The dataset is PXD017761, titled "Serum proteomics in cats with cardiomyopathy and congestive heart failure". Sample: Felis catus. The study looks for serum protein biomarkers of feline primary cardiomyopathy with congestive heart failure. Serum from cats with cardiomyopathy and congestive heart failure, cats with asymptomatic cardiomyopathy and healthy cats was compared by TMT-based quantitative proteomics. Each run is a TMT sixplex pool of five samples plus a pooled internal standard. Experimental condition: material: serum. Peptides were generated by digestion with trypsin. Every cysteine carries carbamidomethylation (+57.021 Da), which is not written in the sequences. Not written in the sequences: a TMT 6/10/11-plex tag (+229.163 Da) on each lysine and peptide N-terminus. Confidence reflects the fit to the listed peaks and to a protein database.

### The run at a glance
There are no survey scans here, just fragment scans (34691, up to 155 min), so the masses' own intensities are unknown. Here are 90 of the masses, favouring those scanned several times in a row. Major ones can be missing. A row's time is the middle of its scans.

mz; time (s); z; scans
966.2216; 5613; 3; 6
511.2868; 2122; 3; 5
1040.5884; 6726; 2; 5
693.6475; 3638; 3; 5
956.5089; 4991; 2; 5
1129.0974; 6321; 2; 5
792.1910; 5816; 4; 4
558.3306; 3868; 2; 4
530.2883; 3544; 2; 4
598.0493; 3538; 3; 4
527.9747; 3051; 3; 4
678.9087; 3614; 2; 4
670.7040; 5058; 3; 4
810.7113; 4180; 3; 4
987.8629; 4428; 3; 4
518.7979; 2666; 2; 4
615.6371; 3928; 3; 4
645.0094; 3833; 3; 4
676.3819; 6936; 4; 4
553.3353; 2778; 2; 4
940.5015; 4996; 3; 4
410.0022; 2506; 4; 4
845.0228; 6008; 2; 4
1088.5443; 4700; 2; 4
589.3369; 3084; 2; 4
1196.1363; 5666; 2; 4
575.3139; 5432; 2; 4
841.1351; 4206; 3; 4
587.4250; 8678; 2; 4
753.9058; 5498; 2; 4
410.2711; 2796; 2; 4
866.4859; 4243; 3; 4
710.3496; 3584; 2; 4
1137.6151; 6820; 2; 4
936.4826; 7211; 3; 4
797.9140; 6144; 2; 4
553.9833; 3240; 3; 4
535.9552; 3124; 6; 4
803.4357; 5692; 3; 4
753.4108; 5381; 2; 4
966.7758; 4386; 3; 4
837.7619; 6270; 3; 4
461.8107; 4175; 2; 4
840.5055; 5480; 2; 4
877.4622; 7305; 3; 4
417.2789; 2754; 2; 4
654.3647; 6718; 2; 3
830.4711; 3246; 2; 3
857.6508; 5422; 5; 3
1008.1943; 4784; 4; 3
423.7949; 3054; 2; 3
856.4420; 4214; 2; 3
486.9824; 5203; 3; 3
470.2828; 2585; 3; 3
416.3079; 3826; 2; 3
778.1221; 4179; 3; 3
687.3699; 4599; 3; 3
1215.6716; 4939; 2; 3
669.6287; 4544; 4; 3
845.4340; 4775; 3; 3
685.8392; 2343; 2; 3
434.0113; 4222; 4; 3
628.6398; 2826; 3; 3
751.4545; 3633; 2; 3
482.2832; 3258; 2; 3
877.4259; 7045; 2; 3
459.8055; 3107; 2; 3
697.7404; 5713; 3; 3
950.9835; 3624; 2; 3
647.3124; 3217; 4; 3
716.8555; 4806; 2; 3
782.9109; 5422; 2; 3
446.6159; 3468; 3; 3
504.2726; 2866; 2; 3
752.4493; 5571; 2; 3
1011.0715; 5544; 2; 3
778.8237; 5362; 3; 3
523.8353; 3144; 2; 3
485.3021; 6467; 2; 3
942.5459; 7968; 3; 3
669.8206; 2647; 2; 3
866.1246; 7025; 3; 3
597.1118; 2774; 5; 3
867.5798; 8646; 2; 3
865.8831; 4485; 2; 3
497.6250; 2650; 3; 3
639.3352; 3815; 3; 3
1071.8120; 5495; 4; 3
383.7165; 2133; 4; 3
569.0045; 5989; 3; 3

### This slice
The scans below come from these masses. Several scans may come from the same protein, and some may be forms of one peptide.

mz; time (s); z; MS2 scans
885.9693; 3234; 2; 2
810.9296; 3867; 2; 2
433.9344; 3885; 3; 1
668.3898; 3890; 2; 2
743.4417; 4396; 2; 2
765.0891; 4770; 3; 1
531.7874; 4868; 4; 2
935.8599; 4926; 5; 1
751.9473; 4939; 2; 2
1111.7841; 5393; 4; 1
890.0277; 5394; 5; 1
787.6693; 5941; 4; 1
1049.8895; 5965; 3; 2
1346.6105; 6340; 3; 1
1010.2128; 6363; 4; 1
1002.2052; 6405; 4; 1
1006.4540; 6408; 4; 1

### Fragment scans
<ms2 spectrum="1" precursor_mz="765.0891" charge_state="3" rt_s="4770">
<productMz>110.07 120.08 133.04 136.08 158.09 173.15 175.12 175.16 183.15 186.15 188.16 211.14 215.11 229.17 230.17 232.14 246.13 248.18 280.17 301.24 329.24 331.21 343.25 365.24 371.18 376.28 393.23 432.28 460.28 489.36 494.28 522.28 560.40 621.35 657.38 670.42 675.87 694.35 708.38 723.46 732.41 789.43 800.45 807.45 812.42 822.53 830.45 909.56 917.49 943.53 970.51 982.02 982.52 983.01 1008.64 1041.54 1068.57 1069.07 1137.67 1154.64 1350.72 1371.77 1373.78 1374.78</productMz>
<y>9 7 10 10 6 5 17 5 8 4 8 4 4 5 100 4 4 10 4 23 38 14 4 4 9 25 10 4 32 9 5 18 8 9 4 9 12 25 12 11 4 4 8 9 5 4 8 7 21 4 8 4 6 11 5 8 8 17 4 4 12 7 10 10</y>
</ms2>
Peak identities:
175.12	y1
232.14	y2
331.21	y3
694.35	y6
1350.72	y10
675.87	y10++
732.41	y11++
812.42	y12++
983.01	y15++
329.24	b1
460.28	b2
670.42	b4
830.45	b5
943.53	b6
800.45	b10++
982.02	b13++
158.09	y1-NH3
215.11	y2-NH3
301.24	a1
432.28	a2
371.18	int. PIC
657.38	int. PSKD
133.04	Imm-C(cam)
136.08	Imm-Y
230.17	tag ion
982.52	b13++ 13C
First choice: VMPICLPSKDYAEVGR, probability 0.99
Protein: Haptoglobin (E3UTY9)

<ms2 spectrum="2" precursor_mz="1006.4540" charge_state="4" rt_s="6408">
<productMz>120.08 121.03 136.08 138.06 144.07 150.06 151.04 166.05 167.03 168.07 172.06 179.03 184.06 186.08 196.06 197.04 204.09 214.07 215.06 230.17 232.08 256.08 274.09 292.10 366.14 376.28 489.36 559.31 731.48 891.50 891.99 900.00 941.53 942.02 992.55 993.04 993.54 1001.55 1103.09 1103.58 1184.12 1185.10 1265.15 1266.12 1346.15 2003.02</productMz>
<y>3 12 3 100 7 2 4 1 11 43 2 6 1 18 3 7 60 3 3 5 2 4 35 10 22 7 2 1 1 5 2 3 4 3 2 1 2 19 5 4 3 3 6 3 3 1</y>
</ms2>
Peak identities:
376.28	y1
489.36	y2
731.48	y4
559.31	b3
138.06	HexNAc fragment
144.07	HexNAc fragment
168.07	HexNAc-2H2O
186.08	HexNAc-H2O
204.09	HexNAc
366.14	HexHexNAc
900.00	Y0++
1001.55	Y1++
1103.09	Y2++
1184.12	Y3++
1265.15	Y4++
1346.15	Y5++
120.08	Imm-F
230.17	tag ion
First choice: NTNFNFTELLK with an N-glycan of about 2223 Da, composition not settled, taking the precursor as the M+1 isotope peak, probability 0.90
Protein: Haptoglobin (E3UTY9)

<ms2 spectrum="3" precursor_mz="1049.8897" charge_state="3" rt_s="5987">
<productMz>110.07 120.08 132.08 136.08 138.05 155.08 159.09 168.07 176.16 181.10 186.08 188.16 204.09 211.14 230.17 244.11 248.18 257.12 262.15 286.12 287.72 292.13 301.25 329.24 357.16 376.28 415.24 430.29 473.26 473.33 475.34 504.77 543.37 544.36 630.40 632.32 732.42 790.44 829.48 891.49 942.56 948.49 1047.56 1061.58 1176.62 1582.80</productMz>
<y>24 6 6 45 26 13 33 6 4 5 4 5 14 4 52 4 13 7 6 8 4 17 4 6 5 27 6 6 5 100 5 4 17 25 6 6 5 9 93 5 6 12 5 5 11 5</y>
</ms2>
Peak identities:
376.28	y1
473.33	y2
544.36	y3
732.42	y5
829.48	y6
415.24	y6++
942.56	y7
329.24	b1
430.29	b2
543.37	b3
630.40	b4
790.44	b5
891.49	b6
948.49	b7
1061.58	b8
1176.62	b9
1582.80	b13
301.25	a1
155.08	int. PG
211.14	int. IP
257.12	int. QQ
286.12	int. PGM
292.13	int. YQ
357.16	int. PGMA
136.08	Imm-Y
159.09	Imm-W
230.17	tag ion
First choice: VTISCTGIDSYVGW(+15.99)YQQIPGMAPK with an M+2 precursor, probability 0.90
Protein: Ig lambda variable (A0A291NH88)

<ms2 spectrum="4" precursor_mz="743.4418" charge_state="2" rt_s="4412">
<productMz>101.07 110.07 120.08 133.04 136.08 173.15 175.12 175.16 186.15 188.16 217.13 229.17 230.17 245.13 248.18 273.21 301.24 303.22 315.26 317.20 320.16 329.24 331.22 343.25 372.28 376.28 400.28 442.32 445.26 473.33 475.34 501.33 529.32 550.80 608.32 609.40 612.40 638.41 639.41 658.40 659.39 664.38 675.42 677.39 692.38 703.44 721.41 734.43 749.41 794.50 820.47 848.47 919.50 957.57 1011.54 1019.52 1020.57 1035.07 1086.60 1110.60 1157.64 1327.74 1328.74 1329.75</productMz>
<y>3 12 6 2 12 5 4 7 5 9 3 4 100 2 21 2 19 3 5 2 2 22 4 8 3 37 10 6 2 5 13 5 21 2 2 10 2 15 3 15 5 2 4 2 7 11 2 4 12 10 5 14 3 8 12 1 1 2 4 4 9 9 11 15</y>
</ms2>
Peak identities:
376.28	y1
475.34	y2
638.41	y3
794.50	y5
957.57	y6
1086.60	y7
1157.64	y8
329.24	b1
400.28	b2
529.32	b3
692.38	b4
749.41	b5
848.47	b6
1011.54	b7
1110.60	b8
301.24	a1
372.28	a2
501.33	a3
664.38	a4
721.41	a5
820.47	a6
734.43	parent-H2O++
320.16	int. YGV
136.08	Imm-Y
230.17	tag ion
First choice: VAEYGVYVK, probability 0.99
Protein: Haptoglobin (E3UTY9)

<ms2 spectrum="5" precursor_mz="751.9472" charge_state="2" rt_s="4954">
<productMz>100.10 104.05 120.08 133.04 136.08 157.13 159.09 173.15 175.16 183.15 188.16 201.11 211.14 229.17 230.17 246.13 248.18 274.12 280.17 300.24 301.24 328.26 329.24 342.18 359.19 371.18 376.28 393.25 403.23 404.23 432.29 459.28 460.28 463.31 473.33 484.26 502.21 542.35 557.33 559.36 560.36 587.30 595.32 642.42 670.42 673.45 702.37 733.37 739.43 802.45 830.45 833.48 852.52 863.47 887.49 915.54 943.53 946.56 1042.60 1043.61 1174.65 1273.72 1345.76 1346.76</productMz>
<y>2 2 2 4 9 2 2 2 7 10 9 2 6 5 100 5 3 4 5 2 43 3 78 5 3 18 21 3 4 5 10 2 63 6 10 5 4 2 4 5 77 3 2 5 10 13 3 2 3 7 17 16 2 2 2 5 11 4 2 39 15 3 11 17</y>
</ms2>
Relative to scan 1, this peptide measures about 790.37 Da lighter. Recurring here: scan 1's b1, b2, b4, b5 and b6. Moved by the same mass: scan 1's y10 to 560.36 (y3 here).
Peak identities:
376.28	y1
463.31	y2
560.36	y3
673.45	y4
833.48	y5
946.56	y6
1043.61	y7
1174.65	y8
329.24	b1
460.28	b2
557.33	b3
670.42	b4
830.45	b5
943.53	b6
542.35	y3-H2O
301.24	a1
432.29	a2
642.42	a4
802.45	a5
915.54	a6
183.15	int. PI-CO
211.14	int. PI
246.13	int. IC-CO
274.12	int. IC
342.18	int. MPI
371.18	int. PIC
484.26	int. PICL
502.21	int. MPIC
104.05	Imm-M
133.04	Imm-C(cam)
230.17	tag ion
First choice: VMPICLPSK, probability 0.99
Protein: Haptoglobin (E3UTY9)

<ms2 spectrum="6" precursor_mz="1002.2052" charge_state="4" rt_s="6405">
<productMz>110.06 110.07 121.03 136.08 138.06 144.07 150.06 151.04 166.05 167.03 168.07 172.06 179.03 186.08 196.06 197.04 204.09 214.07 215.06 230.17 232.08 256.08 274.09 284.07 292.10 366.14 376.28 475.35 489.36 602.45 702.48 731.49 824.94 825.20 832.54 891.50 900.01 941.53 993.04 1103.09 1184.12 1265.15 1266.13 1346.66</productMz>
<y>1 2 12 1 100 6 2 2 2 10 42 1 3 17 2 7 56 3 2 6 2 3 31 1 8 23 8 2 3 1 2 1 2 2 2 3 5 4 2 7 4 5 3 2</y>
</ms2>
Peak identities:
376.28	y1
489.36	y2
602.45	y3
731.49	y4
832.54	y5
138.06	HexNAc fragment
144.07	HexNAc fragment
168.07	HexNAc-2H2O
186.08	HexNAc-H2O
204.09	HexNAc
274.09	NeuAc-H2O
292.10	NeuAc
366.14	HexHexNAc
900.01	Y0++
1103.09	Y2++
1184.12	Y3++
1265.15	Y4++
230.17	tag ion
First choice: NTNFN(+2204.77)FTELLK with an M+2 precursor, probability 0.90
Protein: Haptoglobin (E3UTY9)

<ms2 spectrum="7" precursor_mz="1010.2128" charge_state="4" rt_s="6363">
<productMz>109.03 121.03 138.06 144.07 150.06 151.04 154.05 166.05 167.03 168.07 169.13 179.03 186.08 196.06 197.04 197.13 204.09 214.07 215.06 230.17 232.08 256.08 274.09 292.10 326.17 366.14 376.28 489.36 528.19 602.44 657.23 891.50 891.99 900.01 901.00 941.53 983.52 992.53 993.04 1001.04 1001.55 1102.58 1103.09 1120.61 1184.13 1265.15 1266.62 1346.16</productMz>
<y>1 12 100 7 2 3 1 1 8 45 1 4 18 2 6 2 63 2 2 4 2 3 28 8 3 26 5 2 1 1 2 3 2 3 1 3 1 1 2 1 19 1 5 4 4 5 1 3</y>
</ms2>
Peak identities:
376.28	y1
489.36	y2
602.44	y3
138.06	HexNAc fragment
144.07	HexNAc fragment
168.07	HexNAc-2H2O
186.08	HexNAc-H2O
204.09	HexNAc
366.14	HexHexNAc
528.19	Hex2HexNAc
900.01	Y0++
1001.55	Y1++
1103.09	Y2++
1184.13	Y3++
1265.15	Y4++
1346.16	Y5++
230.17	tag ion
First choice: NTNFNFTELLK plus an N-glycan near 2239 Da; its composition is open, probability 0.90
Protein: Haptoglobin (E3UTY9)

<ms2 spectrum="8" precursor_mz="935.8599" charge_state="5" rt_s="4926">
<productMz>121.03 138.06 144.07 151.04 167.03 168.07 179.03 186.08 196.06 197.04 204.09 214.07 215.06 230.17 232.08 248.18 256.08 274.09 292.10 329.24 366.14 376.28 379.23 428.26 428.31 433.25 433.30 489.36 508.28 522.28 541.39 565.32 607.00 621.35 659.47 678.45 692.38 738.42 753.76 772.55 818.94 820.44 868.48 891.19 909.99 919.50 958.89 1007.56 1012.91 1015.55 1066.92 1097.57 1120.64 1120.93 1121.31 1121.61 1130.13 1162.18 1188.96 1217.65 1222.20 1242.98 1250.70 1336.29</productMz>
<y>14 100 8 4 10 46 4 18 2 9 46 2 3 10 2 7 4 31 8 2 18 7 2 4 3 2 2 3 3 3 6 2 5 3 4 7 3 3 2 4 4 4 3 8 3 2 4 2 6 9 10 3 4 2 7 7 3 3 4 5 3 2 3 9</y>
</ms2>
Peak identities: no ion series assigned
First choice: no peptide assigned

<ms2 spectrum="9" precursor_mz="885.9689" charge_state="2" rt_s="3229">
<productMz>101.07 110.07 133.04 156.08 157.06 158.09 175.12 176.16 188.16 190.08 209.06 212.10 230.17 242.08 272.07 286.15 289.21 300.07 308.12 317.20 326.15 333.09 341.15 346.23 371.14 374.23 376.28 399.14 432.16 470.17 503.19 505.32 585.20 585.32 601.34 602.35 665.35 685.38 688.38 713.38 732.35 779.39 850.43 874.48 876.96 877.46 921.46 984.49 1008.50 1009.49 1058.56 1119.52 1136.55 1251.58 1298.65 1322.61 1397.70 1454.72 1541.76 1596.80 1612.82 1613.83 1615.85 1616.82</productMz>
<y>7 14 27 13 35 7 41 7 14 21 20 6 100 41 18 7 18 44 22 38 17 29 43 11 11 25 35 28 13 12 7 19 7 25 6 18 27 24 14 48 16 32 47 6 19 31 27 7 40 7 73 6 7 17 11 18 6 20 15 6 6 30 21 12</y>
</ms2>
Peak identities:
175.12	y1
601.34	y6
688.38	y7
874.48	y9
1058.56	y11
1397.70	y14
1454.72	y15
317.20	b1
374.23	b2
585.32	b4
713.38	b5
984.49	b8
1298.65	b12
1596.80	b15
158.09	y1-NH3
286.15	y2-NH3
289.21	a1
346.23	a2
685.38	a5
876.96	parent-H2O++
877.46	parent-NH3++
101.07	Imm-Q
230.17	tag ion
First choice: SGPNQPSSVSGALGQR, probability 0.99
Protein: Ig lambda variable (A0A291NH88)

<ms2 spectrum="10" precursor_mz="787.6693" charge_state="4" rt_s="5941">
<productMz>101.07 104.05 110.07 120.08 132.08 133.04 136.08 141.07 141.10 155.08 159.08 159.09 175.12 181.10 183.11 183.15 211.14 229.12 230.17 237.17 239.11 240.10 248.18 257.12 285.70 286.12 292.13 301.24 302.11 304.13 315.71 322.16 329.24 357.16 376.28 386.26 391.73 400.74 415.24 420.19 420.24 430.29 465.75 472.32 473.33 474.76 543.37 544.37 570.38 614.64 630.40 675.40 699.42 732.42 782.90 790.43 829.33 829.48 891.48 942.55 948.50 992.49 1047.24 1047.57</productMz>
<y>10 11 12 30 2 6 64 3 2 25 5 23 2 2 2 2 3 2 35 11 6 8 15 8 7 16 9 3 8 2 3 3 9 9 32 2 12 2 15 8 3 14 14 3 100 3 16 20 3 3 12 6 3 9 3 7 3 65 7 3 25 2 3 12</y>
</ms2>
Peak identities:
376.28	y1
473.33	y2
237.17	y2++
544.37	y3
675.40	y4
732.42	y5
829.48	y6
415.24	y6++
329.24	b1
430.29	b2
543.37	b3
630.40	b4
790.43	b5
891.48	b6
948.50	b7
301.24	a1
782.90	parent-NH3++++
141.07	int. TG-H2O
155.08	int. PG
159.08	int. TG
183.15	int. IP-CO
211.14	int. IP
229.12	int. ID
257.12	int. QQ
286.12	int. PGM
292.13	int. YQ
357.16	int. PGMA
420.19	int. YQQ
101.07	Imm-Q
104.05	Imm-M
133.04	Imm-C(cam)
136.08	Imm-Y
159.09	Imm-W
230.17	tag ion
First choice: VTISCTGIDSYVGW(+15.99)YQQIPGMAPK with an M+2 precursor, probability 0.90
Protein: Ig lambda variable (A0A291NH88)

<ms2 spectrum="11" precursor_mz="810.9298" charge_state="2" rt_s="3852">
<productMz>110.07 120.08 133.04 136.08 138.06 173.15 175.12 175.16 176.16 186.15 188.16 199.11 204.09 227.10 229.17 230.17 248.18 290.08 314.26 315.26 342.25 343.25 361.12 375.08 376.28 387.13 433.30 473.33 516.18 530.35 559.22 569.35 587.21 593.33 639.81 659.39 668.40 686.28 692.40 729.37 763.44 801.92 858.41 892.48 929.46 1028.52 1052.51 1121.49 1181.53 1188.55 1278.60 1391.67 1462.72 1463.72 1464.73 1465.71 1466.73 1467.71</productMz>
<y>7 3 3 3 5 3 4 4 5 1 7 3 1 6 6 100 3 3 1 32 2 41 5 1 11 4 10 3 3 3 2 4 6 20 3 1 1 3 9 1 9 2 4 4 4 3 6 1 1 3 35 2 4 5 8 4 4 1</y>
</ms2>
Peak identities:
376.28	y1
433.30	y2
593.33	y3
692.40	y4
763.44	y5
892.48	y6
1052.51	y7
1278.60	y9
639.81	y9++
343.25	b1
569.35	b3
729.37	b4
929.46	b6
1028.52	b7
1188.55	b8
315.26	a1
801.92	parent-H2O++
199.11	int. PE-CO
227.10	int. PE
290.08	int. EC
361.12	int. CEA
387.13	int. PEC
516.18	int. PECE
587.21	int. PECEA
686.28	int. PECEAV
133.04	Imm-C(cam)
230.17	tag ion
First choice: LPECEAVCGK, probability 0.99
Protein: Haptoglobin (E3UTY9)

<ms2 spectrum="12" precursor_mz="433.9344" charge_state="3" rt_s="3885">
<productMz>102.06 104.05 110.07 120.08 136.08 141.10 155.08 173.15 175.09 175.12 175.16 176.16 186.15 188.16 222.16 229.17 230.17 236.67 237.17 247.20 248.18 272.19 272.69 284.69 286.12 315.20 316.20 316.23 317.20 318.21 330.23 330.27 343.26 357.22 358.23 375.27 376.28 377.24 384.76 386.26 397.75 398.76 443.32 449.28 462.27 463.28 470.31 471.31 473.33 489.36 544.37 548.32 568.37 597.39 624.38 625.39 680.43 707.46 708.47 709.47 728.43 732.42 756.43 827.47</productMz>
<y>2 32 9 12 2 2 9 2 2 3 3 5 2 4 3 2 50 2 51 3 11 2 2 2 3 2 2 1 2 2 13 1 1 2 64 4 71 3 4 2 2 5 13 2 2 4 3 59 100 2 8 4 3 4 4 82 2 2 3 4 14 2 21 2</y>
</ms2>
Peak identities:
376.28	y1
473.33	y2
237.17	y2++
544.37	y3
272.69	y3++
732.42	y5
358.23	b1
471.31	b2
568.37	b3
625.39	b4
756.43	b5
827.47	b6
330.23	a1
443.32	a2
597.39	a4
728.43	a5
155.08	int. PG
286.12	int. PGM
104.05	Imm-M
230.17	tag ion
First choice: QIPGMAPK, probability 0.99
Protein: Ig lambda variable (A0A291NH88)

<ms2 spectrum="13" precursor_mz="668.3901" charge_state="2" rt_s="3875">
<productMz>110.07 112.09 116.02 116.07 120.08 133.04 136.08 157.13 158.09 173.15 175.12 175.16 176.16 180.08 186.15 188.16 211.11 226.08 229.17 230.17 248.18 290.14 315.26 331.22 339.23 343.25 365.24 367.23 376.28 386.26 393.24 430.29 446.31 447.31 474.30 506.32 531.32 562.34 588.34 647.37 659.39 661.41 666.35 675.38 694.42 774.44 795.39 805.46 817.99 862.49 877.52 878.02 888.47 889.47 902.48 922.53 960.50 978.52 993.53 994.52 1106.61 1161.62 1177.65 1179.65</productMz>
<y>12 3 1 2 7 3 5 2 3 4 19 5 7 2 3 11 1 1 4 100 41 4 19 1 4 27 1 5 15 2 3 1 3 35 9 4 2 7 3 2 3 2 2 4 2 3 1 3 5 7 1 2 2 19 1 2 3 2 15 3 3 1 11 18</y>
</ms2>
Peak identities:
376.28	y1
447.31	y2
562.34	y3
661.41	y4
805.46	y6
862.49	y7
993.53	y8
343.25	b1
474.30	b2
531.32	b3
588.34	b4
675.38	b5
774.44	b6
889.47	b7
960.50	b8
430.29	y2-NH3
315.26	a1
647.37	a5
659.39	parent-H2O++
230.17	tag ion
First choice: IMGGSVDAK, probability 0.99
Protein: Haptoglobin (E3UTY9)

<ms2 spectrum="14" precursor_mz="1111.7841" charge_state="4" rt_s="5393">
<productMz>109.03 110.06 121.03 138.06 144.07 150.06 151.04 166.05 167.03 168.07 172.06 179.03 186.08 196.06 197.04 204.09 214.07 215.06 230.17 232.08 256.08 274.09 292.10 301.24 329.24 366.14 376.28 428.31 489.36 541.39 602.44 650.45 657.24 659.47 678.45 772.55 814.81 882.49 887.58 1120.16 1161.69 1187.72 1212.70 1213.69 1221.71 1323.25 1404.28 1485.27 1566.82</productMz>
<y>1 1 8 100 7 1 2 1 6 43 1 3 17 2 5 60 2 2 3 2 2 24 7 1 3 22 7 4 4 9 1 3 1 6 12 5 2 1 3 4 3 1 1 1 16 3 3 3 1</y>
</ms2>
Peak identities:
376.28	y1
489.36	y2
602.44	y3
659.47	y4
772.55	y5
887.58	y6
1187.72	y9
329.24	b1
428.31	b2
541.39	b3
678.45	b4
301.24	a1
650.45	a4
138.06	HexNAc fragment
144.07	HexNAc fragment
168.07	HexNAc-2H2O
186.08	HexNAc-H2O
204.09	HexNAc
274.09	NeuAc-H2O
292.10	NeuAc
366.14	HexHexNAc
657.24	HexHexNAcNeuAc
814.81	Y1+++
882.49	Y2+++
1120.16	Y0++
1221.71	Y1++
1323.25	Y2++
1404.28	Y3++
230.17	tag ion
First choice: VVLHPN(+2204.77)YSNVDIGLIK, probability 0.90
Protein: Haptoglobin (E3UTY9)

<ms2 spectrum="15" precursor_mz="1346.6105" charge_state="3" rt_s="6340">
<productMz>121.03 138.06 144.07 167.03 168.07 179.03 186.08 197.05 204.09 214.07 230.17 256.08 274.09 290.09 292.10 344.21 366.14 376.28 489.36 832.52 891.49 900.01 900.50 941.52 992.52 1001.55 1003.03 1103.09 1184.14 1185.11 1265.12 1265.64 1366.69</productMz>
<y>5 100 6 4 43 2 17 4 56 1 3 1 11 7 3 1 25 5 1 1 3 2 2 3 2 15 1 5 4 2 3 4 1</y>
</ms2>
Peak identities:
376.28	y1
489.36	y2
832.52	y5
344.21	b1
138.06	HexNAc fragment
144.07	HexNAc fragment
168.07	HexNAc-2H2O
186.08	HexNAc-H2O
204.09	HexNAc
274.09	NeuAc-H2O
292.10	NeuAc
366.14	HexHexNAc
900.01	Y0++
1001.55	Y1++
1103.09	Y2++
1184.14	Y3++
1265.12	Y4++
230.17	tag ion
First choice: NTNFN(+2237.78)FTELLK with an M+1 precursor, probability 0.90
Protein: Haptoglobin (E3UTY9)

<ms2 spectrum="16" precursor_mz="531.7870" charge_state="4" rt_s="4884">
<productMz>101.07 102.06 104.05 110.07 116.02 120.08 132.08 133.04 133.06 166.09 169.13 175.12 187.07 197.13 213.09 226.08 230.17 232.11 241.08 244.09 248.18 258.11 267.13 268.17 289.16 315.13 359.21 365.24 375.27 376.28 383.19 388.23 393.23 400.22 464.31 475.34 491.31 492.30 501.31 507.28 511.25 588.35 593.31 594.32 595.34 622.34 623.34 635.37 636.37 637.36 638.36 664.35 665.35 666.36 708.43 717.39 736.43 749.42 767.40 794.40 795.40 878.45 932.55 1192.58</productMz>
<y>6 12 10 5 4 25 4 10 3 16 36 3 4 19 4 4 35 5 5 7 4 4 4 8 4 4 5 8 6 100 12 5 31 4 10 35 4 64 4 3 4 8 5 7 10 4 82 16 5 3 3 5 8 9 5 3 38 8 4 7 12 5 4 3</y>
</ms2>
Peak identities:
376.28	y1
475.34	y2
635.37	y3
749.42	y4
1192.58	y8
393.23	b1
492.30	b2
623.34	b3
736.43	b4
932.55	b6
365.24	a1
464.31	a2
708.43	a4
169.13	int. PV-CO
187.07	int. AD
197.13	int. PV
244.09	int. DQ
258.11	int. QE
268.17	int. PVA
315.13	int. ADQ
383.19	int. PVAD
511.25	int. PVADQ
101.07	Imm-Q
102.06	Imm-E
104.05	Imm-M
133.04	Imm-C(cam)
230.17	tag ion
First choice: YVMLPVADQENCVK, probability 0.99
Protein: Haptoglobin (E3UTY9)

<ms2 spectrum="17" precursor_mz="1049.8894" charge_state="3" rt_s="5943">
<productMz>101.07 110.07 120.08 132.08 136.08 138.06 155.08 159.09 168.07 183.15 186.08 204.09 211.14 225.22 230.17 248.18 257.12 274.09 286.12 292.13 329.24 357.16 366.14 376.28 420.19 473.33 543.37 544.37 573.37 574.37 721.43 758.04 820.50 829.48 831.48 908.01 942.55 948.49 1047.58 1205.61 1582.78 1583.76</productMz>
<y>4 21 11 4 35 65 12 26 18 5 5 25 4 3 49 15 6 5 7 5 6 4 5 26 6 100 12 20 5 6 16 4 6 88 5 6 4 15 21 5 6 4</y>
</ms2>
Peak identities:
376.28	y1
473.33	y2
544.37	y3
829.48	y6
942.55	y7
329.24	b1
543.37	b3
948.49	b7
1582.78	b13
155.08	int. PG
183.15	int. IP-CO
211.14	int. IP
257.12	int. QQ
286.12	int. PGM
292.13	int. YQ
357.16	int. PGMA
366.14	int. W(+15.99)Y
420.19	int. YQQ
101.07	Imm-Q
136.08	Imm-Y
159.09	Imm-W
230.17	tag ion
First choice: VTISCTGIDSYVGW(+15.99)YQQIPGMAPK with an M+2 precursor, probability 0.60; alternatively anything else, probability 0.40
Protein: Ig lambda variable (A0A291NH88), if the peptide is right

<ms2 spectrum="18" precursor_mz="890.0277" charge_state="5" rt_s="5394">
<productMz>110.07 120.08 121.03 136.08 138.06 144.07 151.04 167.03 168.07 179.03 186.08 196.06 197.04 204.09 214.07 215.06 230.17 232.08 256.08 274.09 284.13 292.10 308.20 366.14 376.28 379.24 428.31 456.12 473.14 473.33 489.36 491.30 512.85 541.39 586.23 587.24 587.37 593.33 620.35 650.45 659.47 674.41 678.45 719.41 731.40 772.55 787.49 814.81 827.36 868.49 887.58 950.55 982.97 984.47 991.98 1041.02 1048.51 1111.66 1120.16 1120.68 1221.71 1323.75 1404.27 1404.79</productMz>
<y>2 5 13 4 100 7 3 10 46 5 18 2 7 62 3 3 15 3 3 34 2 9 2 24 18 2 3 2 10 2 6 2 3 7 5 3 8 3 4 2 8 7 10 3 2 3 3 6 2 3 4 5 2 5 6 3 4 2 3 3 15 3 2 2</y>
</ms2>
Peak identities:
376.28	y1
489.36	y2
659.47	y4
772.55	y5
887.58	y6
428.31	b2
541.39	b3
678.45	b4
650.45	a4
138.06	HexNAc fragment
144.07	HexNAc fragment
168.07	HexNAc-2H2O
186.08	HexNAc-H2O
204.09	HexNAc
274.09	NeuAc-H2O
292.10	NeuAc
366.14	HexHexNAc
814.81	Y1+++
1120.16	Y0++
1221.71	Y1++
1404.27	Y3++
110.07	Imm-H
136.08	Imm-Y
230.17	tag ion
First choice: VVLHPN(+2204.77)YSNVDIGLIK with an M+2 precursor, probability 0.90
Protein: Haptoglobin (E3UTY9)

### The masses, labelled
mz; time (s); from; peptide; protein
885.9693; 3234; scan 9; SGPNQPSSVSGALGQR; Ig lambda variable (A0A291NH88)
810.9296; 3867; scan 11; LPECEAVCGK; Haptoglobin (E3UTY9)
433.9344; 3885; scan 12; QIPGMAPK; Ig lambda variable (A0A291NH88)
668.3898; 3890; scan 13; IMGGSVDAK; Haptoglobin (E3UTY9)
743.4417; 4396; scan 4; VAEYGVYVK; Haptoglobin (E3UTY9)
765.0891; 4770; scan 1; VMPICLPSKDYAEVGR; Haptoglobin (E3UTY9)
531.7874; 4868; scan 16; YVMLPVADQENCVK; Haptoglobin (E3UTY9)
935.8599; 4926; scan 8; unlabelled; -
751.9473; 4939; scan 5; VMPICLPSK; Haptoglobin (E3UTY9)
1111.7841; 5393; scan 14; VVLHPN(+2204.77)YSNVDIGLIK; Haptoglobin (E3UTY9)
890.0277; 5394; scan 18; VVLHPN(+2204.77)YSNVDIGLIK with an M+2 precursor; Haptoglobin (E3UTY9)
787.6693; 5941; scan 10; VTISCTGIDSYVGW(+15.99)YQQIPGMAPK with an M+2 precursor; Ig lambda variable (A0A291NH88)
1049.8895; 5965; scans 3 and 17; VTISCTGIDSYVGW(+15.99)YQQIPGMAPK with an M+2 precursor; Ig lambda variable (A0A291NH88)
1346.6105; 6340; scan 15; NTNFN(+2237.78)FTELLK with an M+1 precursor; Haptoglobin (E3UTY9)
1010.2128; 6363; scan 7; NTNFNFTELLK with an N-glycan of about 2239 Da, composition not settled; Haptoglobin (E3UTY9)
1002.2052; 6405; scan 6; NTNFN(+2204.77)FTELLK with an M+2 precursor; Haptoglobin (E3UTY9)
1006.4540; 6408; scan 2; NTNFNFTELLK carrying about 2223 Da of N-glycan of unsettled composition, taking the precursor as the M+1 isotope peak; Haptoglobin (E3UTY9)

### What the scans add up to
- Scans 1, 2, 4, 5, 6, 7, 11, 13, 14, 15, 16 and 18: 8 peptides of Haptoglobin (E3UTY9). These scans cover residues 83-92, 103-111, 177-192, 203-218, 228-252 and 324-332 of its 347 residues.
- Scans 3, 9, 10 and 12: 3 peptides of Ig lambda variable (A0A291NH88). These scans cover residues 21-60 of its 186 residues. Scan 17 may belong here too.